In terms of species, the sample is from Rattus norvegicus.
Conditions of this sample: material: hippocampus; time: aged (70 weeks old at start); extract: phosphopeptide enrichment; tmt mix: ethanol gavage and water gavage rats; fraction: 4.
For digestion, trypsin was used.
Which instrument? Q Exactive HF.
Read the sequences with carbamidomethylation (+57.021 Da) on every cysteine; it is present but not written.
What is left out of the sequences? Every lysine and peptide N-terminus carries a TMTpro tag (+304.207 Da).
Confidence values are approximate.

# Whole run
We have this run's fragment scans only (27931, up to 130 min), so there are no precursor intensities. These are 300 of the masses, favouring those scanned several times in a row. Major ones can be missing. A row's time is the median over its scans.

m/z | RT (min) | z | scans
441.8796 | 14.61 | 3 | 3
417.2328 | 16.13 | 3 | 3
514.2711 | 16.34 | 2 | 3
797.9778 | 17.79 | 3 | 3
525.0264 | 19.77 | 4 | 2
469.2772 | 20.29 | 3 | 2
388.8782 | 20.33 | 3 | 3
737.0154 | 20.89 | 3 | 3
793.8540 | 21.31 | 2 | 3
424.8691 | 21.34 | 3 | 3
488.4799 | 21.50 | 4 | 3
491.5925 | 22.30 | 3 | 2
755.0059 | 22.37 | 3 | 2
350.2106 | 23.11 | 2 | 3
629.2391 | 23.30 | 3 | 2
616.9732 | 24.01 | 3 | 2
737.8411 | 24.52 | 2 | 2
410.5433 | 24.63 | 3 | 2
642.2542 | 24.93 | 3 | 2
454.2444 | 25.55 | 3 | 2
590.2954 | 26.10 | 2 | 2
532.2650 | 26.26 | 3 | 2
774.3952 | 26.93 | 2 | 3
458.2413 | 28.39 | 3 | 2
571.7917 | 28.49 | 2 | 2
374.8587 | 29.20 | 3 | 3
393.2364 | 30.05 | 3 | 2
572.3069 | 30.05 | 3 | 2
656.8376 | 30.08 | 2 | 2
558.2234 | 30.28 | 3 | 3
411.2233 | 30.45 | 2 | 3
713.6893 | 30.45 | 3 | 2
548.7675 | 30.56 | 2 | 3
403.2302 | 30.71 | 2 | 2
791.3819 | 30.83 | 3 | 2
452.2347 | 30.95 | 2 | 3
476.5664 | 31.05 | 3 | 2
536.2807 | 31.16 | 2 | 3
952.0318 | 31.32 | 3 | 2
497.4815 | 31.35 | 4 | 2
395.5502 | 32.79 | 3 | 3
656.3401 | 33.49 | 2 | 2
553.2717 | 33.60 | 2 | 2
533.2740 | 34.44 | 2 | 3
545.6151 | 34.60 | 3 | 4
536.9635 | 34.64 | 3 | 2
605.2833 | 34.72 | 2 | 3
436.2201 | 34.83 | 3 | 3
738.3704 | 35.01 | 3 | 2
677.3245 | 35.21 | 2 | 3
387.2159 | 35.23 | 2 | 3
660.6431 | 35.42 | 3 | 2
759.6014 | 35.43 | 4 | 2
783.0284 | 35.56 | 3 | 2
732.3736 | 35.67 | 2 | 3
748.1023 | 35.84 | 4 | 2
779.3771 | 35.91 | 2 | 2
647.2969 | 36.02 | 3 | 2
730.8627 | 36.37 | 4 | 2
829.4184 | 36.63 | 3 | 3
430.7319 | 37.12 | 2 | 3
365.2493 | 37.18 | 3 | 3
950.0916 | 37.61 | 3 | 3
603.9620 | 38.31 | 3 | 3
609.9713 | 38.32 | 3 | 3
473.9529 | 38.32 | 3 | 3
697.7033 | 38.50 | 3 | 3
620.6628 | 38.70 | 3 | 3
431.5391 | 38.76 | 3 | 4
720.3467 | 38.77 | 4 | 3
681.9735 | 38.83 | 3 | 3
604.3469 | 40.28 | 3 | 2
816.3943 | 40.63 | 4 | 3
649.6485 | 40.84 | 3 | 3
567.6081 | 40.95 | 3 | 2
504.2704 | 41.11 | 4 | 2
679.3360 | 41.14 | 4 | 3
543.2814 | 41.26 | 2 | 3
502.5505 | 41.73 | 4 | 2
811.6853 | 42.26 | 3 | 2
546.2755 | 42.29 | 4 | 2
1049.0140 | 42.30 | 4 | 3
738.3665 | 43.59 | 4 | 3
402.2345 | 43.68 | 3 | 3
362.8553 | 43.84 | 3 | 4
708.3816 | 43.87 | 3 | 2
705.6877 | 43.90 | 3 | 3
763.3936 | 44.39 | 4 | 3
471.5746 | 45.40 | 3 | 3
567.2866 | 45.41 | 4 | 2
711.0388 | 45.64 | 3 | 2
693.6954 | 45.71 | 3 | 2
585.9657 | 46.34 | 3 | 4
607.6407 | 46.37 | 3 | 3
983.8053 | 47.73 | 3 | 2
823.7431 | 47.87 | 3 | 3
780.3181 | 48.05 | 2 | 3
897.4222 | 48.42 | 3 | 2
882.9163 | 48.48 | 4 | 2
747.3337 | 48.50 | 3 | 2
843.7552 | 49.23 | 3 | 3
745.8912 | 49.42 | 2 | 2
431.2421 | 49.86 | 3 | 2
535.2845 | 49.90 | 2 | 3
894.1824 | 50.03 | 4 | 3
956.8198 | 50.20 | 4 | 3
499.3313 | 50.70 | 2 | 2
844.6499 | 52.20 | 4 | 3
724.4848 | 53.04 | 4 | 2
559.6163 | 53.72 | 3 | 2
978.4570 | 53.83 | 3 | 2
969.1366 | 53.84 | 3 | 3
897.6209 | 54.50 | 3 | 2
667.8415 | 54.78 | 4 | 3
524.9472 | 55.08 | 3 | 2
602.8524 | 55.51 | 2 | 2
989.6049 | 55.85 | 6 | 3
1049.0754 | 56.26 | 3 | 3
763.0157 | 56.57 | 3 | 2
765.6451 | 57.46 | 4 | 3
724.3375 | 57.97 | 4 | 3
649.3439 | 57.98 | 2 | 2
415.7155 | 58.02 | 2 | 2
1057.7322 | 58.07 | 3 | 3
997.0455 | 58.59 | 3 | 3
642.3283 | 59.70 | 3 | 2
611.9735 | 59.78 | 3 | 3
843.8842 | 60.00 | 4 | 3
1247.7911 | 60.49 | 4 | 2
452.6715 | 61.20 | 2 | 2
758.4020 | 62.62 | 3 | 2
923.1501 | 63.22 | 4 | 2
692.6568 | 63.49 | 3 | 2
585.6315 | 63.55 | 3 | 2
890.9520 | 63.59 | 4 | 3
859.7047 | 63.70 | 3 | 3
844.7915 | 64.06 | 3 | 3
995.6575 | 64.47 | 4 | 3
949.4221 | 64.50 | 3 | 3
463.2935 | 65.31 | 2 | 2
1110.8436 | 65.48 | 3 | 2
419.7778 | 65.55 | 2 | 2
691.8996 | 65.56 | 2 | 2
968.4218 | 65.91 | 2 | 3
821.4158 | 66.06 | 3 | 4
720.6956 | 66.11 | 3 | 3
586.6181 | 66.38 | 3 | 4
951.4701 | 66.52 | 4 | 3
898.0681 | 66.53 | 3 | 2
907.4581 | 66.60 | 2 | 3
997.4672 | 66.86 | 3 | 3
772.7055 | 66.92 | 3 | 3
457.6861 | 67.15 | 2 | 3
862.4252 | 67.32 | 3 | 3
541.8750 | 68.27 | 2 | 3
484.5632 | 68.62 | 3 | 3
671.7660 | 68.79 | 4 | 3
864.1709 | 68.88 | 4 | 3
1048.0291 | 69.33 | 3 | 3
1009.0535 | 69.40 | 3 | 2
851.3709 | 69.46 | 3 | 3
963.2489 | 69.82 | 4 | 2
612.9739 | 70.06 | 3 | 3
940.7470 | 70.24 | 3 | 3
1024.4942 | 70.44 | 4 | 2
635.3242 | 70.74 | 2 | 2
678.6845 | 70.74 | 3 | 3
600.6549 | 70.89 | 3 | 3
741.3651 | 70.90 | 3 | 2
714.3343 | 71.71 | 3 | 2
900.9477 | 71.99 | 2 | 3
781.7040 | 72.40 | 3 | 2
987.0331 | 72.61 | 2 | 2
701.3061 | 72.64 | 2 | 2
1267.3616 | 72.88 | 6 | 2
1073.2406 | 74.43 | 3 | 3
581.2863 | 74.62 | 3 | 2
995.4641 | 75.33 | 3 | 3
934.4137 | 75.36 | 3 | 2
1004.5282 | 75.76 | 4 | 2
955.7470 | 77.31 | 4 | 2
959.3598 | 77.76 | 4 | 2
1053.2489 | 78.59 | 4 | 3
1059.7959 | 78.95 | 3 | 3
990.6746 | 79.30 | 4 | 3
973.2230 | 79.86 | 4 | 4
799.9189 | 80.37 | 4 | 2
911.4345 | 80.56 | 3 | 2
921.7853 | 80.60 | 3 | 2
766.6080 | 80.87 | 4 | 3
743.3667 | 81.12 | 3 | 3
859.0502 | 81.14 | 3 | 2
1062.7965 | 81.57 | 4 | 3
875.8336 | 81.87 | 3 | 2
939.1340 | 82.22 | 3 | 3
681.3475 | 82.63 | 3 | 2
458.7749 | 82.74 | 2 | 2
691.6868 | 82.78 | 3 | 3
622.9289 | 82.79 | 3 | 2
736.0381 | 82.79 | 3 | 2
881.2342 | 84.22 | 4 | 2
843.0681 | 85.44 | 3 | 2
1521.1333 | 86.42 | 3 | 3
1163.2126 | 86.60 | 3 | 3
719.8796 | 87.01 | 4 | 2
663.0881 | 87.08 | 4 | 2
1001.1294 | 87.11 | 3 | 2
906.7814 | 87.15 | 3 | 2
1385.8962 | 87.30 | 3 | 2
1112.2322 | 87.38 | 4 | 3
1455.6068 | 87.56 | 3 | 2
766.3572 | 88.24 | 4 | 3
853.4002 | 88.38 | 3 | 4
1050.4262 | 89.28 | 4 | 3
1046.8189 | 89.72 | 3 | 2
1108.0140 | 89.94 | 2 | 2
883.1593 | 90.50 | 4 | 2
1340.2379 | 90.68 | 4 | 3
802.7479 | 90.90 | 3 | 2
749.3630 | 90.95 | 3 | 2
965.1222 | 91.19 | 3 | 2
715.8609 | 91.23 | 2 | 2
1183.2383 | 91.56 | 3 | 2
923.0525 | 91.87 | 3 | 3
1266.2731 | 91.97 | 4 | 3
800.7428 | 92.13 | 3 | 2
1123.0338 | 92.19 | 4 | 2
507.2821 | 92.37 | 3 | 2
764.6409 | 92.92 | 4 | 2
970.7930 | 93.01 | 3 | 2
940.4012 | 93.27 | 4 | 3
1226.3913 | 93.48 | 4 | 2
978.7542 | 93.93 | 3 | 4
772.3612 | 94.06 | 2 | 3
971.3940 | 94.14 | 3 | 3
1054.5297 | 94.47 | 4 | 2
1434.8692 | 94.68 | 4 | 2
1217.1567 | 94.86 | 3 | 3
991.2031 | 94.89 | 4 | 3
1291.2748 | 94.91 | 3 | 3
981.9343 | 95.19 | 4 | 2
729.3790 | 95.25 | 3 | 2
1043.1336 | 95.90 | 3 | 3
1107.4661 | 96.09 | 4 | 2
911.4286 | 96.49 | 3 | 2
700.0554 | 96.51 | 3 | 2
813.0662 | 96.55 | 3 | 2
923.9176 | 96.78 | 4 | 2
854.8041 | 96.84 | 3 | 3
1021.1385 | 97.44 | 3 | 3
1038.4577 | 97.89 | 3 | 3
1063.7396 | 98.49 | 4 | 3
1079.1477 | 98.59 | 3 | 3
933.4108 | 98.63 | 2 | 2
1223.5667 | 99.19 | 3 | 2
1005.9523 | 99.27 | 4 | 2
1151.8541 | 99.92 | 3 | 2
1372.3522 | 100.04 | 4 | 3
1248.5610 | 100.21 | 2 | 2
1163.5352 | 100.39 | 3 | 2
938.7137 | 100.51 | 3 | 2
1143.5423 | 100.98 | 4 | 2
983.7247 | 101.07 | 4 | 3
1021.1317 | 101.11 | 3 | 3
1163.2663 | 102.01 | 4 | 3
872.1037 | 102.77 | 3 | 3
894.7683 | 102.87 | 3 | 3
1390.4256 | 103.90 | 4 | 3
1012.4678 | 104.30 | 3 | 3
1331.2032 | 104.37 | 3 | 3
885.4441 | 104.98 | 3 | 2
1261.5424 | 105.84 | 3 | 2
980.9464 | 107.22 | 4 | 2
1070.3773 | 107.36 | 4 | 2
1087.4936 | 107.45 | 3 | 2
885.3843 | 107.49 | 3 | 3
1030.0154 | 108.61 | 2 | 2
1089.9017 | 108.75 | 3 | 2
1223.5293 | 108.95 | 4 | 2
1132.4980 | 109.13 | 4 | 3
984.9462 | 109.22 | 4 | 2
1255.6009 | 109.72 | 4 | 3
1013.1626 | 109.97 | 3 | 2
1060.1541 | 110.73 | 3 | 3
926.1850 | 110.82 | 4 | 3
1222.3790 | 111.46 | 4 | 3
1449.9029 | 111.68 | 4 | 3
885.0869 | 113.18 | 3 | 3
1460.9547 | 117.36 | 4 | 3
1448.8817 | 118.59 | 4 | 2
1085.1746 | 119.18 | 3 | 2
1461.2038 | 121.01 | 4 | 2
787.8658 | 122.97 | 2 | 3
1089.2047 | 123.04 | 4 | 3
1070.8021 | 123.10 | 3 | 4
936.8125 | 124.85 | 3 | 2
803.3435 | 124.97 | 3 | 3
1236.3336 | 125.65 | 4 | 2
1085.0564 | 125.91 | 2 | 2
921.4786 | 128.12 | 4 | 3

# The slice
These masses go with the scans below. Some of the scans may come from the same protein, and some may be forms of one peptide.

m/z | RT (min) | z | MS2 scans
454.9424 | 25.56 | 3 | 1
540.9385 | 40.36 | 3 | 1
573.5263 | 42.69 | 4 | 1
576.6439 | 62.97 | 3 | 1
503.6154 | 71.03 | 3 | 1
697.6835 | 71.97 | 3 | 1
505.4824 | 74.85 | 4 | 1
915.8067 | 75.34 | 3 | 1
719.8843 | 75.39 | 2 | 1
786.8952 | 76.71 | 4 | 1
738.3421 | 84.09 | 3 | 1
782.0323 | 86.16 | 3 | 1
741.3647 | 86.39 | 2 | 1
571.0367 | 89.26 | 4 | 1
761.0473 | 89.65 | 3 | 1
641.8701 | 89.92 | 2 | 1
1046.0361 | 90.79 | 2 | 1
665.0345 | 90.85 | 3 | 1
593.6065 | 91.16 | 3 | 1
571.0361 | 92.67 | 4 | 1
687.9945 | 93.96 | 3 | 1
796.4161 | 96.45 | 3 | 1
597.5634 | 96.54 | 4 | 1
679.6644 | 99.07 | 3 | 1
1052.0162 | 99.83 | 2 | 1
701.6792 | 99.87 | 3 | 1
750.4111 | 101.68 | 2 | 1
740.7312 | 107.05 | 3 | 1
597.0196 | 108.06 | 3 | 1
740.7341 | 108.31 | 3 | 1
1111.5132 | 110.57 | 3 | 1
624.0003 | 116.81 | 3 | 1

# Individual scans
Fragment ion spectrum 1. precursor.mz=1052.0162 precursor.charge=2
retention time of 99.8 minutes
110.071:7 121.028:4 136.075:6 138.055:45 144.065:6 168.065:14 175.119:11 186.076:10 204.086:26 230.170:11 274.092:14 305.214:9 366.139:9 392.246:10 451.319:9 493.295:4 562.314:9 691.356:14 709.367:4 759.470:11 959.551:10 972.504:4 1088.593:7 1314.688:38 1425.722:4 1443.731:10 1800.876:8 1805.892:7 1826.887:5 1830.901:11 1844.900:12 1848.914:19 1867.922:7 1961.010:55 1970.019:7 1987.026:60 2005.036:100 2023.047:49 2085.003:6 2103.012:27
Ranking:
1. STS(ph)EPEEAELSLSLAR (confidence 98%)
Peak identities:
| m/z | ion |
|---|---|
| 1314.688 | y12 |
| 2103.012 | p |
| 691.356 | b4-H3PO4 |
| 759.470 | y7 |
| 175.119 | y1 |
| 1443.731 | y13 |
| 959.551 | y9 |
| 392.246 | b1 |
| 562.314 | b3-H3PO4 |
| 305.214 | whole tag |
| 1088.593 | y10 |
| 493.295 | b2 |
| 1425.722 | y13-H2O |

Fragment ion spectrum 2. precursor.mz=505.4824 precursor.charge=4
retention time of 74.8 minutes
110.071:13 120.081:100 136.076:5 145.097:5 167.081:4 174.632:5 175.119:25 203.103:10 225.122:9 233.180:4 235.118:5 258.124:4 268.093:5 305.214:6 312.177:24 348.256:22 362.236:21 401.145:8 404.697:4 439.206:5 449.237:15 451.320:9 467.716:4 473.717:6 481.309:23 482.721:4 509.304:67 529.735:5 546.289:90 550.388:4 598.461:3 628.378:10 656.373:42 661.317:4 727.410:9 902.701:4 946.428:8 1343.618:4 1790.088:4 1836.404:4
Ranking:
1. GFFATESS(ph)FDPHHR (confidence 90%)
2. GFFATES(ph)SFDPHHR (confidence 10%)
Peak identities under the best match:
| m/z | ion |
|---|---|
| 120.081 | imm F |
| 546.289 | y4 |
| 509.304 | b2 |
| 656.373 | b3 |
| 175.119 | y1 |
| 312.177 | y2 |
| 481.309 | a2 |
| 362.236 | b1 |
| 449.237 | y3 |
| 110.071 | imm H |
| 628.378 | a3 |
| 727.410 | b4 |
| 225.122 | y3²⁺ |
| 305.214 | whole tag |
| 235.118 | PH internal |
| 439.206 | y7-H3PO4²⁺ |
| 482.721 | y8-H3PO4²⁺ |
| 661.317 | y5 |
| 404.697 | y6²⁺ |

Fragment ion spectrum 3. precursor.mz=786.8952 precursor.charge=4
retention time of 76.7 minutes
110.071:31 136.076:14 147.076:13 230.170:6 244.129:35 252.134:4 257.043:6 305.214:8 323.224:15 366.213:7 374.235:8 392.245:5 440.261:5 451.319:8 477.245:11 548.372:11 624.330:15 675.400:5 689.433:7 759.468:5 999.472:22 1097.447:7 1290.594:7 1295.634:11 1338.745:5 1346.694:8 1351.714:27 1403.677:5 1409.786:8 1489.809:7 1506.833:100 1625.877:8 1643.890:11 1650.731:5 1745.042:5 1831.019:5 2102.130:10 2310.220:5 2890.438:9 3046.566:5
Ranking:
1. SYS(ph)PYDYQLHPAASNQSFRPK (confidence 95%)
Peak identities:
| m/z | ion |
|---|---|
| 1506.833 | y11 |
| 110.071 | imm H |
| 999.472 | b6-H3PO4 |
| 624.330 | b3-H3PO4 |
| 136.076 | imm Y |
| 548.372 | y2 |
| 1295.634 | y19²⁺ |
| 1643.890 | y12 |
| 451.319 | y1 |
| 1409.786 | y10 |
| 1625.877 | y12-H2O |
| 305.214 | whole tag |
| 1290.594 | b8-H3PO4 |
| 1097.447 | b6 |
| 1489.809 | y11-NH3 |
| 1338.745 | y9 |
| 1403.677 | b9-H3PO4 |
| 392.245 | b1 |

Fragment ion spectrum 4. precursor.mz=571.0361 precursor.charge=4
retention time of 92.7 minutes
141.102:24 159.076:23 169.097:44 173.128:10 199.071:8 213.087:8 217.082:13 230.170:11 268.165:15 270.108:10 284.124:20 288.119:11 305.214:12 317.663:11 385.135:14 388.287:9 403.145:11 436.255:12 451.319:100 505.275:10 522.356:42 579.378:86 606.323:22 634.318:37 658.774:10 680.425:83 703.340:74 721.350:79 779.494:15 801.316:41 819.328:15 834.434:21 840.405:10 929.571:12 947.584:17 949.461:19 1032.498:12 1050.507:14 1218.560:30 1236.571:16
Ranking:
1. MS(ph)ESLDTADPAVTGAK (confidence 99%)
Peak identities:
| m/z | ion |
|---|---|
| 451.319 | y1 |
| 579.378 | y3 |
| 680.425 | y4 |
| 721.350 | b4-H3PO4 |
| 169.097 | PA internal |
| 522.356 | y2 |
| 801.316 | b4-H2O |
| 634.318 | b3-H3PO4 |
| 141.102 | PA-CO internal |
| 159.076 | TG internal |
| 834.434 | b5-H3PO4 |
| 284.124 | ADP internal |
| 949.461 | b6-H3PO4 |
| 947.584 | y7 |
| 1236.571 | b9-H3PO4 |
| 819.328 | b4 |
| 268.165 | PAV internal |
| 779.494 | y5 |
| 1050.507 | b7-H3PO4 |
| 217.082 | ES internal |
| 929.571 | y7-H2O |
| 436.255 | b1 |
| 305.214 | whole tag |
| 288.119 | DTA internal |
| 403.145 | DTAD internal |
| 505.275 | b2-H3PO4 |
| 270.108 | DTA-H2O internal |
| 199.071 | ES-H2O internal |
| 213.087 | DP internal |

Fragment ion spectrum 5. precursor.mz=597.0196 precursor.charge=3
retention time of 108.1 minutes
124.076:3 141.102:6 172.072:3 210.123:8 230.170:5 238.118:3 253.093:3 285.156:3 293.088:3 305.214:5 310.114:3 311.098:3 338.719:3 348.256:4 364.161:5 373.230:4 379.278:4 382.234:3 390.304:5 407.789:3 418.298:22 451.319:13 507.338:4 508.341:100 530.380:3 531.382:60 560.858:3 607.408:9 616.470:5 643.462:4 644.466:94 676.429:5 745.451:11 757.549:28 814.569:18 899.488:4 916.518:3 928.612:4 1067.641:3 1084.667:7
Ranking:
1. LLIIGNSS(ph)VGK (confidence 60%)
2. ILIIGNSS(ph)VGK (confidence 30%)
3. LLLIGNSS(ph)VGK (confidence 5%)
Peak identities under the best match:
| m/z | ion |
|---|---|
| 508.341 | y2 |
| 644.466 | b3 |
| 531.382 | b2 |
| 757.549 | b4 |
| 418.298 | b1 |
| 814.569 | b5 |
| 451.319 | y1 |
| 607.408 | y3 |
| 1084.667 | b8-H3PO4 |
| 305.214 | whole tag |
| 616.470 | a3 |
| 676.429 | y4-H3PO4 |
| 390.304 | a1 |
| 928.612 | b6 |
| 172.072 | GN internal |
| 382.234 | y5-H3PO4²⁺ |
| 285.156 | IGN internal |
| 338.719 | y4-H3PO4²⁺ |

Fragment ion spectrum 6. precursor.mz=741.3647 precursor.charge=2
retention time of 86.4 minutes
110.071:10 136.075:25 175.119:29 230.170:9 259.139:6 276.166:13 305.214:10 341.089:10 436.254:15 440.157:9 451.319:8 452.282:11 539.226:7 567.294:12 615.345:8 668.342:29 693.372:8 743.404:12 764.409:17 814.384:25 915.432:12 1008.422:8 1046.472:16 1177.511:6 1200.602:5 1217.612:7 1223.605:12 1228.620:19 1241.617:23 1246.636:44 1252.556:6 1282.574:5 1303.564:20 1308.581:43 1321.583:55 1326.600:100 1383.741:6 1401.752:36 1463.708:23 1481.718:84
Ranking:
1. MMTPY(ph)VVTR (confidence 99%)
Peak identities:
| m/z | ion |
|---|---|
| 1481.718 | p |
| 175.119 | y1 |
| 668.342 | b3 |
| 136.075 | imm Y |
| 814.384 | y6 |
| 1046.472 | y8 |
| 436.254 | b1 |
| 276.166 | y2 |
| 915.432 | y7 |
| 567.294 | b2 |
| 305.214 | whole tag |
| 440.157 | PY(ph)V internal |
| 1008.422 | b5 |
| 539.226 | PY(ph)VV internal |
| 259.139 | y2-NH3 |

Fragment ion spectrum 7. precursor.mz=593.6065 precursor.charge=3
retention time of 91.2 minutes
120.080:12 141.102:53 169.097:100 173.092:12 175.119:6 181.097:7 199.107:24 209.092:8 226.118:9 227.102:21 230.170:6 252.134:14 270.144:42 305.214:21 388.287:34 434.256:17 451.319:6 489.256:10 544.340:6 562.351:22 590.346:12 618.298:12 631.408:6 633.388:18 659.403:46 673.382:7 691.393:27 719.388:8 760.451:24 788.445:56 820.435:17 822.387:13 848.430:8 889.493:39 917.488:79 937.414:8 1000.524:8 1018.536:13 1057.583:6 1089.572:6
Ranking:
1. EIS(ph)QDGFEWQR (confidence 90%)
Peak identities:
| m/z | ion |
|---|---|
| 305.214 | whole tag |
| 434.256 | b1 |
| 822.387 | y6 |
| 618.298 | y4 |
| 120.080 | imm F |
| 489.256 | y3 |
| 937.414 | y7 |
| 175.119 | y1 |

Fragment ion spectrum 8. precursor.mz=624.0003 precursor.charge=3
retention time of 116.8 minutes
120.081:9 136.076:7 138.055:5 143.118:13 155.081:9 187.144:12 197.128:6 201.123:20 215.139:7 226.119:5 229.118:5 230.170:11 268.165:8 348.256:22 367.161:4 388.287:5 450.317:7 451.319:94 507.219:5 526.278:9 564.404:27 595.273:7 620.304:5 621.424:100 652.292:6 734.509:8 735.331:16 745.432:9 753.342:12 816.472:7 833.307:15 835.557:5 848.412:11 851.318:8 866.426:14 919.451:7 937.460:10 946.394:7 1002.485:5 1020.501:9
Ranking: unknown

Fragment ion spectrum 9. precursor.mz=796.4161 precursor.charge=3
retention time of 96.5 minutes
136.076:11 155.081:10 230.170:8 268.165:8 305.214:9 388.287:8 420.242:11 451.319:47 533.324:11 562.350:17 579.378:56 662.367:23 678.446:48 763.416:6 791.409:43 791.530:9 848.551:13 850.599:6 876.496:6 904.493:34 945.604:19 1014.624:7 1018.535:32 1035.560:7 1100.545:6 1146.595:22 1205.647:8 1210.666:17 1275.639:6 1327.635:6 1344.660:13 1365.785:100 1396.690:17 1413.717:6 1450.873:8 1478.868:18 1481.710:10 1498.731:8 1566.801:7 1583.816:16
Ranking:
1. DLEELNQES(ph)PGLVQK (confidence 99%)
Peak identities:
| m/z | ion |
|---|---|
| 579.378 | y2 |
| 678.446 | y3 |
| 451.319 | y1 |
| 791.409 | b4 |
| 904.493 | b5 |
| 1018.535 | b6 |
| 662.367 | b3 |
| 1146.595 | b7 |
| 945.604 | y6 |
| 562.350 | y2-NH3 |
| 848.551 | y5 |
| 1344.660 | b9-H3PO4 |
| 420.242 | b1 |
| 533.324 | b2 |
| 155.081 | PG internal |
| 791.530 | y4 |
| 305.214 | whole tag |
| 268.165 | PGL internal |
| 1498.731 | b11-H3PO4 |
| 1014.624 | y7-H3PO4 |
| 876.496 | a5 |
| 763.416 | a4 |
| 1275.639 | b8 |

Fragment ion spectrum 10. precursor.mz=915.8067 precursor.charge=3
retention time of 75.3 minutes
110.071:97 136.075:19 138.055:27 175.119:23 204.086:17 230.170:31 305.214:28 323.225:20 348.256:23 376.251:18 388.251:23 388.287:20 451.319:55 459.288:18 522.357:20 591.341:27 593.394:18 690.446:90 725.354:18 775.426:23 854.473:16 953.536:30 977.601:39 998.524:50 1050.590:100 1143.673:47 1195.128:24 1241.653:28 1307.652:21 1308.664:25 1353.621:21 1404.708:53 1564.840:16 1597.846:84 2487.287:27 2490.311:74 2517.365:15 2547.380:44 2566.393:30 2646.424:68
Ranking:
1. AT(ph)PATEESTVPAAQSSAAPAAK picked at isotope +1 (confidence 90%)
Peak identities:
| m/z | ion |
|---|---|
| 690.446 | y4 |
| 451.319 | y1 |
| 305.214 | whole tag |
| 348.256 | a1 |
| 1353.621 | b10-H2O |
| 522.357 | y2 |
| 376.251 | b1 |
| 459.288 | b2-H3PO4 |
| 593.394 | y3 |
| 725.354 | b4 |

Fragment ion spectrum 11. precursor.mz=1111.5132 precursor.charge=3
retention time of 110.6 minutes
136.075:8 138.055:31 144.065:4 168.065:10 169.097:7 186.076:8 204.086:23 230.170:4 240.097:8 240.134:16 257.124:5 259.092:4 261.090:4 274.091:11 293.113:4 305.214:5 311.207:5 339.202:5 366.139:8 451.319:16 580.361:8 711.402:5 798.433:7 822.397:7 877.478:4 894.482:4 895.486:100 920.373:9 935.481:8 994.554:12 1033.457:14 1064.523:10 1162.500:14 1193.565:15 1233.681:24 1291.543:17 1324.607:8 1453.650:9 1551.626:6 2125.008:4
Ranking:
1. SMTS(ph)ELEEMEYEQQPAAVPSMEK (confidence 55%)
2. SMT(ph)SELEEMEYEQQPAAVPSMEK (confidence 25%)
3. S(ph)MTSELEEMEYEQQPAAVPSMEK (confidence 15%)
Peak identities under the best match:
| m/z | ion |
|---|---|
| 895.486 | y5 |
| 1233.681 | y9 |
| 1291.543 | b8 |
| 240.134 | PAA internal |
| 451.319 | y1 |
| 1193.565 | b8-H3PO4 |
| 1162.500 | b7 |
| 1033.457 | b6 |
| 994.554 | y6 |
| 1064.523 | b7-H3PO4 |
| 920.373 | b5 |
| 1453.650 | b10-H3PO4 |
| 136.075 | imm Y |
| 580.361 | y2 |
| 1324.607 | b9-H3PO4 |
| 935.481 | b6-H3PO4 |
| 169.097 | PA internal |
| 822.397 | b5-H3PO4 |
| 798.433 | y4 |
| 1551.626 | b10 |
| 257.124 | QQ internal |
| 711.402 | y3 |
| 339.202 | PAAV internal |
| 305.214 | whole tag |
| 261.090 | EM internal |
| 293.113 | EY internal |
| 259.092 | EE internal |
| 877.478 | y5-H2O |

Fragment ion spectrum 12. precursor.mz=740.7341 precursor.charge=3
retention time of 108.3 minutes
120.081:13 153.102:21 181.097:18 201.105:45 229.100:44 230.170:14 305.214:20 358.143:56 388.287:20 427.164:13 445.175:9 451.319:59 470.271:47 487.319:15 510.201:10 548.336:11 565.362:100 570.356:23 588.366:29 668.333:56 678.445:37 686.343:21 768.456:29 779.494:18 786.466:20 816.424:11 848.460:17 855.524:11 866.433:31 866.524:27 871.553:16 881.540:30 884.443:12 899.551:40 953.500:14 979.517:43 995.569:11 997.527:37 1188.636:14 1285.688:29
Ranking:
1. S(ph)LTPTLPMESTLNK (confidence 95%)
2. SLT(ph)PTLPMESTLNK (confidence 5%)
Peak identities under the best match:
| m/z | ion |
|---|---|
| 565.362 | y2 |
| 451.319 | y1 |
| 358.143 | PME internal |
| 668.333 | b3-H2O |
| 201.105 | PM-CO internal |
| 229.100 | PM internal |
| 979.517 | b6-H2O |
| 899.551 | b6-H3PO4 |
| 678.445 | y3 |
| 997.527 | b6 |
| 866.433 | b5-H2O |
| 588.366 | b3-H3PO4 |
| 866.524 | y5 |
| 686.343 | b3 |
| 305.214 | whole tag |
| 786.466 | b5-H3PO4 |
| 779.494 | y4 |
| 487.319 | b2-H3PO4 |
| 884.443 | b5 |
| 995.569 | y6 |
| 548.336 | y2-NH3 |
| 445.175 | PMES internal |

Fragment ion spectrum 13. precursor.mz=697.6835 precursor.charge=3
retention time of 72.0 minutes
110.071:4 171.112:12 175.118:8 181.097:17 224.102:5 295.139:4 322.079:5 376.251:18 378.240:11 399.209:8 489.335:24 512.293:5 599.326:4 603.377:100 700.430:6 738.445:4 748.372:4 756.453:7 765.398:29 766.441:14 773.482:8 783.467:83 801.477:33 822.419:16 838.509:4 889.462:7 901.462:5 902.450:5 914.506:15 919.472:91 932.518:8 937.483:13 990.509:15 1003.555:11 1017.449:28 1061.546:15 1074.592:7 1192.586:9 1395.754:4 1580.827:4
Ranking:
1. AINPTMAAPGS(ph)PSLSHR (confidence 95%)
Peak identities:
| m/z | ion |
|---|---|
| 603.377 | b3 |
| 919.472 | y9-H3PO4 |
| 783.467 | b5-H2O |
| 801.477 | b5 |
| 765.398 | y7-H3PO4 |
| 1017.449 | y9 |
| 489.335 | b2 |
| 376.251 | b1 |
| 822.419 | y8-H3PO4 |
| 914.506 | b6-H2O |
| 990.509 | y10-H3PO4 |
| 1061.546 | y11-H3PO4 |
| 1003.555 | b7 |
| 1192.586 | y12-H3PO4 |
| 399.209 | y3 |
| 175.118 | y1 |
| 773.482 | a5 |
| 932.518 | b6 |
| 1074.592 | b8 |
| 700.430 | b4 |
| 322.079 | PGS(ph) internal |
| 512.293 | y4 |
| 110.071 | imm H |
| 599.326 | y5 |

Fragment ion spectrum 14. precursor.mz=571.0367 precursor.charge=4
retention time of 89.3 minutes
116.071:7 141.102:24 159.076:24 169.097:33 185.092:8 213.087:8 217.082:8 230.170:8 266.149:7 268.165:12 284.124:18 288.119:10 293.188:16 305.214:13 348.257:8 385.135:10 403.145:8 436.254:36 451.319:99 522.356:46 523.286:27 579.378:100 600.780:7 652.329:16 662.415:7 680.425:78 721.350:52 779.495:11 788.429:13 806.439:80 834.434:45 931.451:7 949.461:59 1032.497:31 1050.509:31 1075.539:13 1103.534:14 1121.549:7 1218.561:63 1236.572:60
The same precursor as scan 4, but 3 min earlier. A modification may sit on another residue here, which would move the fragments between the two sites. The peaks in common include that scan's b1, y1, y2, y3, y4 and y5.
Ranking:
1. MSES(ph)LDTADPAVTGAK (confidence 98%)
Peak identities:
| m/z | ion |
|---|---|
| 579.378 | y3 |
| 451.319 | y1 |
| 680.425 | y4 |
| 1236.572 | b9-H3PO4 |
| 949.461 | b6-H3PO4 |
| 721.350 | b4-H3PO4 |
| 522.356 | y2 |
| 834.434 | b5-H3PO4 |
| 436.254 | b1 |
| 169.097 | PA internal |
| 1050.509 | b7-H3PO4 |
| 523.286 | b2 |
| 141.102 | PA-CO internal |
| 159.076 | TG internal |
| 284.124 | ADP internal |
| 652.329 | b3 |
| 305.214 | whole tag |
| 268.165 | PAV internal |
| 779.495 | y5 |
| 288.119 | DTA internal |
| 403.145 | DTAD internal |
| 217.082 | SE internal |
| 213.087 | DP internal |
| 185.092 | DP-CO internal |
| 1121.549 | b8-H3PO4 |
| 662.415 | y4-H2O |

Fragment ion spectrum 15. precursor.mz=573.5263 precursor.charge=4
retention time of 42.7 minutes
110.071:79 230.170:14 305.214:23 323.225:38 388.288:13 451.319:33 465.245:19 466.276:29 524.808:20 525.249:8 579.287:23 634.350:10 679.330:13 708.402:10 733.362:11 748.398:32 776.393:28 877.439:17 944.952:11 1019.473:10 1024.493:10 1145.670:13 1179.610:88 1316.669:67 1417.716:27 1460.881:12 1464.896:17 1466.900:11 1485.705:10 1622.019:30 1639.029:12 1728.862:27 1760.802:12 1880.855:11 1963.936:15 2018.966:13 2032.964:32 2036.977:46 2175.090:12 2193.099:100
Ranking:
1. CLS(ph)ETHGEREPCK (confidence 95%)
Peak identities:
| m/z | ion |
|---|---|
| 1179.610 | y7 |
| 110.071 | imm H |
| 1316.669 | y8 |
| 451.319 | y1 |
| 776.393 | b4-H3PO4 |
| 1417.716 | y9 |
| 1728.862 | y12-H3PO4 |
| 305.214 | whole tag |
| 465.245 | b1 |
| 877.439 | b5-H3PO4 |
| 708.402 | y3 |
| 1485.705 | b10-H3PO4 |

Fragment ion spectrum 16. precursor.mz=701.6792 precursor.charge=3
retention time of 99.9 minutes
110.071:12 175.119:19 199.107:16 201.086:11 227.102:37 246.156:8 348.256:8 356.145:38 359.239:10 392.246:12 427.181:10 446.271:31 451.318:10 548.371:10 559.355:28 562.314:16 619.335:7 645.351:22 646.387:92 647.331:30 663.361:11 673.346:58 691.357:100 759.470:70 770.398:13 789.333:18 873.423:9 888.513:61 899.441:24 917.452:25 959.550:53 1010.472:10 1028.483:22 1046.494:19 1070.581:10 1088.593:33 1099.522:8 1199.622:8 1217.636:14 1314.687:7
The same neutral mass as scan 1, at another charge and at about the same time. Shared peaks include that scan's b1, y1, y7, y9, y10 and y12.
Ranking:
1. STS(ph)EPEEAELSLSLAR (confidence 60%)
2. ST(ph)SEPEEAELSLSLAR (confidence 35%)
Peak identities under the best match:
| m/z | ion |
|---|---|
| 691.357 | b4-H3PO4 |
| 646.387 | y6 |
| 759.470 | y7 |
| 888.513 | y8 |
| 959.550 | y9 |
| 356.145 | EPE internal |
| 227.102 | EP internal |
| 1088.593 | y10 |
| 446.271 | y4 |
| 559.355 | y5 |
| 917.452 | b6-H3PO4 |
| 1046.494 | b7-H3PO4 |
| 175.119 | y1 |
| 789.333 | b4 |
| 562.314 | b3-H3PO4 |
| 199.107 | EP-CO internal |
| 1217.636 | y11 |
| 392.246 | b1 |
| 201.086 | EA internal |
| 427.181 | PEEA internal |
| 359.239 | y3 |
| 1070.581 | y10-H2O |
| 246.156 | y2 |
| 1199.622 | y11-H2O |
| 1314.687 | y12 |

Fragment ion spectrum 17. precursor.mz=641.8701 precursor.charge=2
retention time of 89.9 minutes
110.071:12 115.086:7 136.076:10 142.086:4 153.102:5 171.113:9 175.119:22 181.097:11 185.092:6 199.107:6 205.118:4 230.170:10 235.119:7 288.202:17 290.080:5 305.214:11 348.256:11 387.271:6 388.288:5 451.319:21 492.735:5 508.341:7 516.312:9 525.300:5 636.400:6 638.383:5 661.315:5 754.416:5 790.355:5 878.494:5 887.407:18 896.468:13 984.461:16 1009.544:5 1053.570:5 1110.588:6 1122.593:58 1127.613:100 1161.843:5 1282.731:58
Ranking:
1. GYLEELVR (confidence 90%)
Peak identities:
| m/z | ion |
|---|---|
| 1282.731 | p |
| 175.119 | y1 |
| 896.468 | b5 |
| 305.214 | whole tag |
| 136.076 | imm Y |
| 516.312 | y4 |
| 387.271 | y3 |
| 638.383 | b3 |
| 525.300 | b2 |
| 1009.544 | b6 |

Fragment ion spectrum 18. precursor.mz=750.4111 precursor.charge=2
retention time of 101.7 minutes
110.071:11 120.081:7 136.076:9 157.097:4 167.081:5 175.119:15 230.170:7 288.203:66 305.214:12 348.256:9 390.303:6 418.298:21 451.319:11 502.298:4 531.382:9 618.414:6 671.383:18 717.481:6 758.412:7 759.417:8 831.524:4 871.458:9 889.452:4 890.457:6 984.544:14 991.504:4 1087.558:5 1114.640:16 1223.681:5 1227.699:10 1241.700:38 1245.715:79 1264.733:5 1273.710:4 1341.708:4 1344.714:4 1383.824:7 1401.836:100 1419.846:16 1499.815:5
Ranking:
1. IISVNS(ph)VDLR (confidence 99%)
Peak identities:
| m/z | ion |
|---|---|
| 288.203 | y2 |
| 418.298 | b1 |
| 1114.640 | b8-H3PO4 |
| 175.119 | y1 |
| 984.544 | y9-H3PO4 |
| 305.214 | whole tag |
| 531.382 | b2 |
| 871.458 | y8-H3PO4 |
| 717.481 | b4 |
| 390.303 | a1 |
| 618.414 | b3 |
| 1499.815 | p |
| 831.524 | b5 |
| 502.298 | y4 |

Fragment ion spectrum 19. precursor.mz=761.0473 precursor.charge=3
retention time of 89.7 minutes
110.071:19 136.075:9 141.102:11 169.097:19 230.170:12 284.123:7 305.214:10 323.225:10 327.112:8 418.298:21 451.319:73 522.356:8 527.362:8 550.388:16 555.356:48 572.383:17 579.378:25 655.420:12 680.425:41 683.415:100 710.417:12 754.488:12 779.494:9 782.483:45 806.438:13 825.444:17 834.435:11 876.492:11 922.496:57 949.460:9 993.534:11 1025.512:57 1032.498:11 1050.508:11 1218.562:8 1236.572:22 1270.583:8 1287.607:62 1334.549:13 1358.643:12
Same neutral mass as scan 14, in a different charge state and at about the same time. Shared peaks include scan 14's y1, y2, y3, y4 and y5.
Ranking:
1. MSES(ph)LDTADPAVTGAK (confidence 60%)
2. MS(ph)ESLDTADPAVTGAK (confidence 35%)
Peak identities under the best match:
| m/z | ion |
|---|---|
| 451.319 | y1 |
| 680.425 | y4 |
| 579.378 | y3 |
| 1236.572 | b9-H3PO4 |
| 1334.549 | b9 |
| 1050.508 | b7-H3PO4 |
| 834.435 | b5-H3PO4 |
| 305.214 | whole tag |
| 949.460 | b6-H3PO4 |
| 779.494 | y5 |
| 522.356 | y2 |
| 284.123 | ADP internal |

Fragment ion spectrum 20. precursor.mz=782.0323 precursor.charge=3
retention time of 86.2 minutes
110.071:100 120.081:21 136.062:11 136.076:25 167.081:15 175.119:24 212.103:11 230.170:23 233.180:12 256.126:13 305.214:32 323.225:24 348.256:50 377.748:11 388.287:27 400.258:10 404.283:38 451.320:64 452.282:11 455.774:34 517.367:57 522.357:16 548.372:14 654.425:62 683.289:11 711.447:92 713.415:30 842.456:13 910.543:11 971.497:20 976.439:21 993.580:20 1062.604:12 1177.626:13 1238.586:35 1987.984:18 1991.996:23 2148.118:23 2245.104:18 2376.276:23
Ranking:
1. VLHGAQT(ph)S(ph)DEEKDF (confidence 99%)
Peak identities:
| m/z | ion |
|---|---|
| 110.071 | imm H |
| 711.447 | b4 |
| 654.425 | b3 |
| 517.367 | b2 |
| 404.283 | b1 |
| 455.774 | b6²⁺ |
| 305.214 | whole tag |
| 713.415 | y3 |
| 120.081 | imm F |
| 993.580 | b7-H3PO4 |
| 971.497 | y5 |
| 842.456 | y4 |
| 910.543 | b6 |

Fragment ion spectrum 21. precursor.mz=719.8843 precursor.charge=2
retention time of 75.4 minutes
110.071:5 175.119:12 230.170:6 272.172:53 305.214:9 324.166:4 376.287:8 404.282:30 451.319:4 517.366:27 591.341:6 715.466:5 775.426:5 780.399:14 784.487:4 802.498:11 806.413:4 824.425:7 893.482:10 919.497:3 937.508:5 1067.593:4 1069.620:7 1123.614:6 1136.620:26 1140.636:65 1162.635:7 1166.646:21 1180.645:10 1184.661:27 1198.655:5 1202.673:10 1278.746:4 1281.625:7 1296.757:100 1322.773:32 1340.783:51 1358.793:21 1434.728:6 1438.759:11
Ranking:
1. VLPTSPTS(ph)PR (confidence 95%)
Peak identities:
| m/z | ion |
|---|---|
| 272.172 | y2 |
| 404.282 | b1 |
| 517.366 | b2 |
| 175.119 | y1 |
| 802.498 | b5 |
| 1438.759 | p |
| 305.214 | whole tag |
| 376.287 | a1 |
| 824.425 | y8-H3PO4 |
| 1069.620 | b8-H3PO4 |
| 937.508 | y9-H3PO4 |
| 715.466 | b4 |
| 784.487 | b5-H2O |

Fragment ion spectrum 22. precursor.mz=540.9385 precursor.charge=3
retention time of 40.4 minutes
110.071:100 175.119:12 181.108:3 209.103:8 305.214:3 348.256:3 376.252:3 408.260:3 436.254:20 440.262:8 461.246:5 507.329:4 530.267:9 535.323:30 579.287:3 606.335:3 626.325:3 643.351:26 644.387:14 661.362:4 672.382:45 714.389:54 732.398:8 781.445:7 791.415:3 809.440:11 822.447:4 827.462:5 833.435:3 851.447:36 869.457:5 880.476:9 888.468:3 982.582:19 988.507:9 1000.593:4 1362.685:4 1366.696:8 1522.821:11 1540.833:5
Ranking:
1. MVHHALS(ph)SAQR (confidence 95%)
Peak identities:
| m/z | ion |
|---|---|
| 110.071 | imm H |
| 714.389 | y7-H3PO4 |
| 672.382 | b3 |
| 851.447 | y8-H3PO4 |
| 535.323 | b2 |
| 643.351 | y6-H3PO4 |
| 436.254 | b1 |
| 644.387 | a3 |
| 175.119 | y1 |
| 809.440 | b4 |
| 880.476 | b5 |
| 988.507 | y9-H3PO4 |
| 530.267 | y5-H3PO4 |
| 209.103 | HA internal |
| 781.445 | a4 |
| 461.246 | y4 |
| 507.329 | a2 |
| 181.108 | HA-CO internal |
| 305.214 | whole tag |
| 408.260 | a1 |

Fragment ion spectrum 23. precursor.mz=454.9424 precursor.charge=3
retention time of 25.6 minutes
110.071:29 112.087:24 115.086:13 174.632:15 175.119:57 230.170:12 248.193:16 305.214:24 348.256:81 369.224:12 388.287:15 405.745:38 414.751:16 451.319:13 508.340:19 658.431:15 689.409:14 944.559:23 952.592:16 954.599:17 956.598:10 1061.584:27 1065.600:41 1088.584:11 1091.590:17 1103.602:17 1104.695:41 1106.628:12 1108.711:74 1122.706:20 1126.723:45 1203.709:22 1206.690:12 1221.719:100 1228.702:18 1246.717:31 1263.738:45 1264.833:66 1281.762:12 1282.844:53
Ranking: none found

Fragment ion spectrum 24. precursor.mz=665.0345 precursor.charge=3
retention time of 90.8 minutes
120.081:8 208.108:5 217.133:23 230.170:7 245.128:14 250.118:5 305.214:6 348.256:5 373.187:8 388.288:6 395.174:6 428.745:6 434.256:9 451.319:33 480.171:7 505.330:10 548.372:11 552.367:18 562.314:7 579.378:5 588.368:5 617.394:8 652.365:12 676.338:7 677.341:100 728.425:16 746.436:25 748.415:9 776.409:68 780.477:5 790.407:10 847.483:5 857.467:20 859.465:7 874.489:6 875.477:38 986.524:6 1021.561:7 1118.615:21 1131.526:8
Ranking:
1. EQDVVPFQES(-h2o)PK (confidence 85%)
2. something else (confidence 15%)
Peak identities:
| m/z | ion |
|---|---|
| 677.341 | b3 |
| 776.409 | b4 |
| 875.477 | b5 |
| 451.319 | y1 |
| 746.436 | y4 |
| 217.133 | PF-CO internal |
| 1118.615 | y7 |
| 857.467 | b5-H2O |
| 728.425 | y4-H2O |
| 245.128 | PF internal |
| 548.372 | y2 |
| 434.256 | b1 |
| 748.415 | a4 |
| 373.187 | PFQ internal |
| 120.081 | imm F |
| 617.394 | y3 |
| 1021.561 | y6 |
| 562.314 | b2 |
| 428.745 | y5-H2O²⁺ |
| 874.489 | y5 |
| 305.214 | whole tag |
| 847.483 | a5 |

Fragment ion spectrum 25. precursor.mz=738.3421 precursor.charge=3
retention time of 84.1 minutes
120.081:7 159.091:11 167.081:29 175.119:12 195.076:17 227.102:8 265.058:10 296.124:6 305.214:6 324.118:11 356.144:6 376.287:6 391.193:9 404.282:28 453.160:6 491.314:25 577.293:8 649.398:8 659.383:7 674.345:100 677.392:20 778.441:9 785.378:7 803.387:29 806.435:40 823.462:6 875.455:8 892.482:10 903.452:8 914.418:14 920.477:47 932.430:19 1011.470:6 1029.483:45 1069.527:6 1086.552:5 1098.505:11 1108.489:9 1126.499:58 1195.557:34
Ranking:
1. VSWENPS(ph)PEEPSVSER (confidence 99%)
Peak identities:
| m/z | ion |
|---|---|
| 674.345 | y6 |
| 920.477 | b5 |
| 1029.483 | y9 |
| 806.435 | b4 |
| 1195.557 | y11-H3PO4 |
| 803.387 | y7 |
| 404.282 | b1 |
| 491.314 | b2 |
| 677.392 | b3 |
| 932.430 | y8 |
| 914.418 | y8-H2O |
| 175.119 | y1 |
| 1098.505 | y10-H3PO4 |
| 159.091 | imm W |
| 265.058 | PS(ph) internal |
| 892.482 | a5 |
| 391.193 | y3 |
| 778.441 | a4 |
| 903.452 | b5-NH3 |
| 649.398 | a3 |
| 227.102 | PE internal |
| 577.293 | y5 |
| 659.383 | b3-H2O |
| 785.378 | y7-H2O |
| 376.287 | a1 |
| 1011.470 | y9-H2O |
| 305.214 | whole tag |
| 356.144 | PEE internal |
| 1086.552 | b7-H3PO4 |

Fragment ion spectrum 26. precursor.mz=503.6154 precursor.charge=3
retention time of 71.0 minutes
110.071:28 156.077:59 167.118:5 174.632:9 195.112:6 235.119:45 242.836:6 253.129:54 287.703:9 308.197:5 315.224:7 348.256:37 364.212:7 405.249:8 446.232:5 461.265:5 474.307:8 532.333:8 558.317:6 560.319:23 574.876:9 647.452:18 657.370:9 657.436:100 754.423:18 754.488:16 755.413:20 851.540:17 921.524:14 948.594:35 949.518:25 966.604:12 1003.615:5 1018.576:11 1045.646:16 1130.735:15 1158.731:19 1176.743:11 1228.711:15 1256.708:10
Ranking:
1. LRT(ph)PPPPLPH (confidence 99%)
Peak identities:
| m/z | ion |
|---|---|
| 657.436 | b3-H3PO4 |
| 156.077 | y1 |
| 253.129 | y2 |
| 235.119 | y2-H2O |
| 948.594 | b6-H3PO4 |
| 110.071 | imm H |
| 949.518 | b5 |
| 560.319 | y5 |
| 755.413 | b3 |
| 1158.731 | b8-H3PO4 |
| 754.423 | y7 |
| 851.540 | b5-H3PO4 |
| 754.488 | b4-H3PO4 |
| 1045.646 | b7-H3PO4 |
| 1228.711 | a8 |
| 921.524 | a5 |
| 1256.708 | b8 |
| 657.370 | y6 |
| 287.703 | b2²⁺ |
| 405.249 | PPPL internal |
| 195.112 | PP internal |
| 167.118 | PP-CO internal |
| 308.197 | PPL internal |

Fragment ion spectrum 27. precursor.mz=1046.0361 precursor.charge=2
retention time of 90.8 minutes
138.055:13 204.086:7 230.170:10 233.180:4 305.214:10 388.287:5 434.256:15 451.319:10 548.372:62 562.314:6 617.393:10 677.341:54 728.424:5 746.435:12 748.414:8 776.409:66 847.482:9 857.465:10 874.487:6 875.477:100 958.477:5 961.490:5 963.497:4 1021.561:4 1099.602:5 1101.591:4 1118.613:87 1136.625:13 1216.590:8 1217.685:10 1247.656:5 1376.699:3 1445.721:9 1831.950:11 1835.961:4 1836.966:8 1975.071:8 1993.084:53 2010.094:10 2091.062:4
Against scan 24, the neutral mass is about 97.98 Da heavier. Shared peaks include scan 24's b1, b2, b3, b4, b5, y1 and y2. Moved by the same mass: that scan's y7 to 1216.590.
Ranking:
1. EQDVVPFQES(ph)PK (confidence 99%)
Peak identities:
| m/z | ion |
|---|---|
| 875.477 | b5 |
| 1118.613 | y7-H3PO4 |
| 776.409 | b4 |
| 548.372 | y2 |
| 677.341 | b3 |
| 434.256 | b1 |
| 746.435 | y4-H3PO4 |
| 617.393 | y3-H3PO4 |
| 451.319 | y1 |
| 857.465 | b5-H2O |
| 305.214 | whole tag |
| 1217.685 | y8-H3PO4 |
| 847.482 | a5 |
| 1445.721 | b10-H3PO4 |
| 1216.590 | y7 |
| 748.414 | a4 |
| 874.487 | y5-H3PO4 |
| 562.314 | b2 |
| 1247.656 | b8 |
| 1021.561 | y6-H3PO4 |
| 1101.591 | b7-H2O |
| 2091.062 | p |
| 1376.699 | b9 |

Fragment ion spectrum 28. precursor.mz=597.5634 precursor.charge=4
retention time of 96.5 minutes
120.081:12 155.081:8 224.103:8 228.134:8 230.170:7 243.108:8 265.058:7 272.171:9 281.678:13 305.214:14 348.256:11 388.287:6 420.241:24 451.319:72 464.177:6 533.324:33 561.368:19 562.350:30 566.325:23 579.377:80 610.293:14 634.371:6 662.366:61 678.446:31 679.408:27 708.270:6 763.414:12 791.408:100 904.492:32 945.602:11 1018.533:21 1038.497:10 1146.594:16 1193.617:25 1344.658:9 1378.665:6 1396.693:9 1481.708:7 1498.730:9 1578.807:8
The same neutral mass as scan 9, at another charge and at about the same time. Recurring here: that scan's b4, b5, b6, b7, y1, y2, y3 and y6.
Ranking:
1. DLEELNQES(ph)PGLVQK (confidence 99%)
Peak identities:
| m/z | ion |
|---|---|
| 791.408 | b4 |
| 579.377 | y2 |
| 451.319 | y1 |
| 662.366 | b3 |
| 533.324 | b2 |
| 904.492 | b5 |
| 678.446 | y3 |
| 562.350 | y2-NH3 |
| 420.241 | b1 |
| 1018.533 | b6 |
| 561.368 | y2-H2O |
| 1146.594 | b7 |
| 305.214 | whole tag |
| 281.678 | y2-NH3²⁺ |
| 763.414 | a4 |
| 945.602 | y6 |
| 1498.730 | b11-H3PO4 |
| 1344.658 | b9-H3PO4 |
| 1578.807 | y11-H2O |
| 228.134 | LN internal |
| 243.108 | NQ internal |
| 155.081 | PG internal |
| 265.058 | S(ph)P internal |
| 634.371 | a3 |

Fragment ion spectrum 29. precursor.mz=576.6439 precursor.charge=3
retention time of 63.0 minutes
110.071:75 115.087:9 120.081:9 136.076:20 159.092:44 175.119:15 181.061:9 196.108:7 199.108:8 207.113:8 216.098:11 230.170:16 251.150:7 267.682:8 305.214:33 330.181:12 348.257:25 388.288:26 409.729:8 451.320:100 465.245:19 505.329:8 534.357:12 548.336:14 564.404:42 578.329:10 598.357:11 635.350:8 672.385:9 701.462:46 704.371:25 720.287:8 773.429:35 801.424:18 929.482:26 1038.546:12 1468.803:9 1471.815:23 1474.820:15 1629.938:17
Ranking:
1. CLGS(ph)PQHLK (confidence 50%)
2. CLGS(ph)PQHIK (confidence 50%)
Peak identities under the best match:
| m/z | ion |
|---|---|
| 451.320 | y1 |
| 110.071 | imm H |
| 701.462 | y3 |
| 564.404 | y2 |
| 305.214 | whole tag |
| 929.482 | b6-H3PO4 |
| 704.371 | b4-H3PO4 |
| 465.245 | b1 |
| 801.424 | b5-H3PO4 |
| 578.329 | b2 |
| 635.350 | b3 |
| 251.150 | HL internal |

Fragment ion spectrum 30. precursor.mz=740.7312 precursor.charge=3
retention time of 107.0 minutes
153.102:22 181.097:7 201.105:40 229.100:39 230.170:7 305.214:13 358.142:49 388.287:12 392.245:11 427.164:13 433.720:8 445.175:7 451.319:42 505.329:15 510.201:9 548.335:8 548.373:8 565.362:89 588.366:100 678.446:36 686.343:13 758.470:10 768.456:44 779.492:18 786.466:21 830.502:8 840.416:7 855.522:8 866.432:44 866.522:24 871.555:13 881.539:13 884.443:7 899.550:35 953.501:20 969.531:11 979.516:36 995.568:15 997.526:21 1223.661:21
The same precursor as scan 12. A modification may sit on another residue here, which would move the fragments between the two sites. Shared peaks include that scan's b5, b6, y1, y2, y3, y4, y5 and y6.
Ranking:
1. SLT(ph)PTLPMESTLNK (confidence 99%)
Peak identities:
| m/z | ion |
|---|---|
| 588.366 | b3-H3PO4 |
| 565.362 | y2 |
| 358.142 | PME internal |
| 866.432 | b5-H2O |
| 451.319 | y1 |
| 201.105 | PM-CO internal |
| 229.100 | PM internal |
| 979.516 | b6-H2O |
| 678.446 | y3 |
| 899.550 | b6-H3PO4 |
| 866.522 | y5 |
| 1223.661 | y8 |
| 997.526 | b6 |
| 786.466 | b5-H3PO4 |
| 779.492 | y4 |
| 995.568 | y6 |
| 505.329 | b2 |
| 305.214 | whole tag |
| 686.343 | b3 |
| 969.531 | a6 |
| 392.245 | b1 |
| 548.335 | y2-NH3 |
| 884.443 | b5 |
| 445.175 | PMES internal |

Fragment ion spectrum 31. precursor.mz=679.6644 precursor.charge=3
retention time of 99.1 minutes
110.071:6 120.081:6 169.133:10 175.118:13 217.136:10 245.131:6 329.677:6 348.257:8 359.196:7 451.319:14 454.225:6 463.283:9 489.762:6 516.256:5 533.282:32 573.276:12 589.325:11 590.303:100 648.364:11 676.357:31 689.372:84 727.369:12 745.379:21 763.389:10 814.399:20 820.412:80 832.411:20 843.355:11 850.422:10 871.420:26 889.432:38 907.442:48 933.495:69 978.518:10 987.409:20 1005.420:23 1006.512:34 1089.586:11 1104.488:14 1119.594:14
Ranking:
1. GTGS(ph)SSSGVLMVGPNFR (confidence 70%)
2. GTGSS(ph)SSGVLMVGPNFR (confidence 15%)
3. GTGSSS(ph)SGVLMVGPNFR (confidence 10%)
Peak identities under the best match:
| m/z | ion |
|---|---|
| 590.303 | y5 |
| 689.372 | y6 |
| 820.412 | y7 |
| 933.495 | y8 |
| 907.442 | b8-H3PO4 |
| 1006.512 | b9-H3PO4 |
| 533.282 | y4 |
| 676.357 | b5-H3PO4 |
| 1005.420 | b8 |
| 987.409 | b8-H2O |
| 1104.488 | b9 |
| 1119.594 | b10-H3PO4 |
| 175.118 | y1 |
| 573.276 | y5-NH3 |
| 843.355 | b6-H2O |
| 1089.586 | y10 |
| 589.325 | b4-H3PO4 |
| 217.136 | LM-CO internal |
| 850.422 | b7-H3PO4 |
| 763.389 | b6-H3PO4 |
| 463.283 | b2 |
| 120.081 | imm F |
| 245.131 | LM internal |
| 516.256 | y4-NH3 |

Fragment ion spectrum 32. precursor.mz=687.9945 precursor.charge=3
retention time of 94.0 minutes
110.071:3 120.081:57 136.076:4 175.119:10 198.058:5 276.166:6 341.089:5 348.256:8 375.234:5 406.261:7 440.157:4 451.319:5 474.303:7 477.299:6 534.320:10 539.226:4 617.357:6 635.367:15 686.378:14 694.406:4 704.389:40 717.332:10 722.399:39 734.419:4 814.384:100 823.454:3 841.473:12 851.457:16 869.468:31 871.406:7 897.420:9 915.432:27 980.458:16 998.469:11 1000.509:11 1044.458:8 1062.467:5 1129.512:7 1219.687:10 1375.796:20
Relative to scan 6, the neutral mass is about 580.25 Da heavier. Recurring here: scan 6's y1, y2, y6 and y7.
Ranking:
1. TAGTSFMM(ox)TPY(ph)VVTR (confidence 99%)
Peak identities:
| m/z | ion |
|---|---|
| 814.384 | y6 |
| 120.081 | imm F |
| 704.389 | b5-H2O |
| 722.399 | b5 |
| 869.468 | b6 |
| 915.432 | y7 |
| 851.457 | b6-H2O |
| 635.367 | b4 |
| 841.473 | a6 |
| 998.469 | y8-CH4SO |
| 1000.509 | b7 |
| 717.332 | y5 |
| 175.119 | y1 |
| 534.320 | b3 |
| 897.420 | y7-H2O |
| 1044.458 | y8-H2O |
| 406.261 | b1 |
| 1129.512 | y9-CH4SO |
| 474.303 | y4 |
| 477.299 | b2 |
| 617.357 | b4-H2O |
| 276.166 | y2 |
| 341.089 | PY(ph) internal |
| 375.234 | y3 |
| 1062.467 | y8 |
| 440.157 | PY(ph)V internal |
| 539.226 | PY(ph)VV internal |
| 694.406 | a5 |
| 136.076 | imm Y |

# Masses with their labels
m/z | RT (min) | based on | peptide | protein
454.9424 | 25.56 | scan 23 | unknown | -
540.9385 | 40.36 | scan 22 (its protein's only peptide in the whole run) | MVHHALS(ph)SAQR | Atl2 (rests on one peptide)
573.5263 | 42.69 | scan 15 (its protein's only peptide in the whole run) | CLS(ph)ETHGEREPCK | Cbx4 (rests on one peptide)
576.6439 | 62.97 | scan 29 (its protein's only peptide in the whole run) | CLGS(ph)PQHLK (I or L uncertain) | Abca17 (or a close relative) (rests on one peptide)
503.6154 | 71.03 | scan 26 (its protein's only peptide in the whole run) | LRT(ph)PPPPLPH | Tenm4 (rests on one peptide)
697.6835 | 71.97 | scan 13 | AINPTMAAPGS(ph)PSLSHR | Tns1
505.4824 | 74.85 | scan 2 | GFFATESS(ph)FDPHHR (site uncertain) | Shank1
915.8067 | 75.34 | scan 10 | AT(ph)PATEESTVPAAQSSAAPAAK picked at isotope +1 | Camkv
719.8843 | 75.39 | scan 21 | VLPTSPTS(ph)PR | Shank1
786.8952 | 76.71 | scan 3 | SYS(ph)PYDYQLHPAASNQSFRPK | Tns1
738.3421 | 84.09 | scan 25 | VSWENPS(ph)PEEPSVSER | Plekho2
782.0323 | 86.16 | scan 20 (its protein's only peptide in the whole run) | VLHGAQT(ph)S(ph)DEEKDF | Slirp (rests on one peptide)
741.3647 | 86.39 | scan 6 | MMTPY(ph)VVTR | Mapk8 (or a close relative)
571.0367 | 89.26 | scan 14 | MSES(ph)LDTADPAVTGAK | Rab3a
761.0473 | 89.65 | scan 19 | MSES(ph)LDTADPAVTGAK (site uncertain) | Rab3a
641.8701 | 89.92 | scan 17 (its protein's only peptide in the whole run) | GYLEELVR | Rundc3a (rests on one peptide)
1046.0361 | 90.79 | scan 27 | EQDVVPFQES(ph)PK | Shank1
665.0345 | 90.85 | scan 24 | EQDVVPFQES(-h2o)PK | Shank1
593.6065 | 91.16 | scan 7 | EIS(ph)QDGFEWQR | Map4
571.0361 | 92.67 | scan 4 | MS(ph)ESLDTADPAVTGAK | Rab3a
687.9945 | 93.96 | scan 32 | TAGTSFMM(ox)TPY(ph)VVTR | Mapk8 (or a close relative)
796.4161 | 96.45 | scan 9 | DLEELNQES(ph)PGLVQK | Plekho2
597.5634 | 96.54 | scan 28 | DLEELNQES(ph)PGLVQK | Plekho2
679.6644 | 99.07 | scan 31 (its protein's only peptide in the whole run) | GTGS(ph)SSSGVLMVGPNFR (site uncertain) | Csnk1g3 (rests on one peptide)
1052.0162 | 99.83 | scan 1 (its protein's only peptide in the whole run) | STS(ph)EPEEAELSLSLAR | Lysmd2 (rests on one peptide)
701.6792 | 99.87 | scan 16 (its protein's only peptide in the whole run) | STS(ph)EPEEAELSLSLAR (site uncertain) | Lysmd2 (rests on one peptide)
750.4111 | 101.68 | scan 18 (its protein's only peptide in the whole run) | IISVNS(ph)VDLR | Dlg1 (rests on one peptide)
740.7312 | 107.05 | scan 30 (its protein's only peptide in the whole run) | SLT(ph)PTLPMESTLNK | Cast (rests on one peptide)
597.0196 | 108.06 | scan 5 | LLIIGNSS(ph)VGK (I or L uncertain) | Rab3a (or a close relative)
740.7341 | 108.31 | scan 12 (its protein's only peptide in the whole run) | S(ph)LTPTLPMESTLNK (site uncertain) | Cast (rests on one peptide)
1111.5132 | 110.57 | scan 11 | SMTS(ph)ELEEMEYEQQPAAVPSMEK (site uncertain) | a variant or close relative of Shank1
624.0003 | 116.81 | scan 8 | unknown | -

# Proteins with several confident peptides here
- Scans 2, 11, 21, 24 and 27: 4 peptides of SH3 and multiple ankyrin repeat domains protein 1 (Shank1, Q9WV48) or of its close relatives.
- Scans 3 and 13: 2 peptides of Tensin 1 (Tns1, A0A8I6A656). These scans cover residues 969-989 and 1379-1395 of its 1916 residues.
- Scans 4, 5, 14 and 19: 2 peptides of Ras-related protein Rab-3A (Rab3a, P63012). These scans cover residues 25-35 and 187-202 of its 220 residues. 1 of the peptides could also come from a close relative.
- Scans 6 and 32: 2 peptides of Mitogen-activated protein kinase 8 (Mapk8, P49185). These scans cover residues 175-189 of its 411 residues. Each could also come from a close relative.
- Scans 9, 25 and 28: 2 peptides of Pleckstrin homology domain containing O2 (Plekho2, D3Z9K4). These scans cover residues 272-287 and 467-481 of its 494 residues.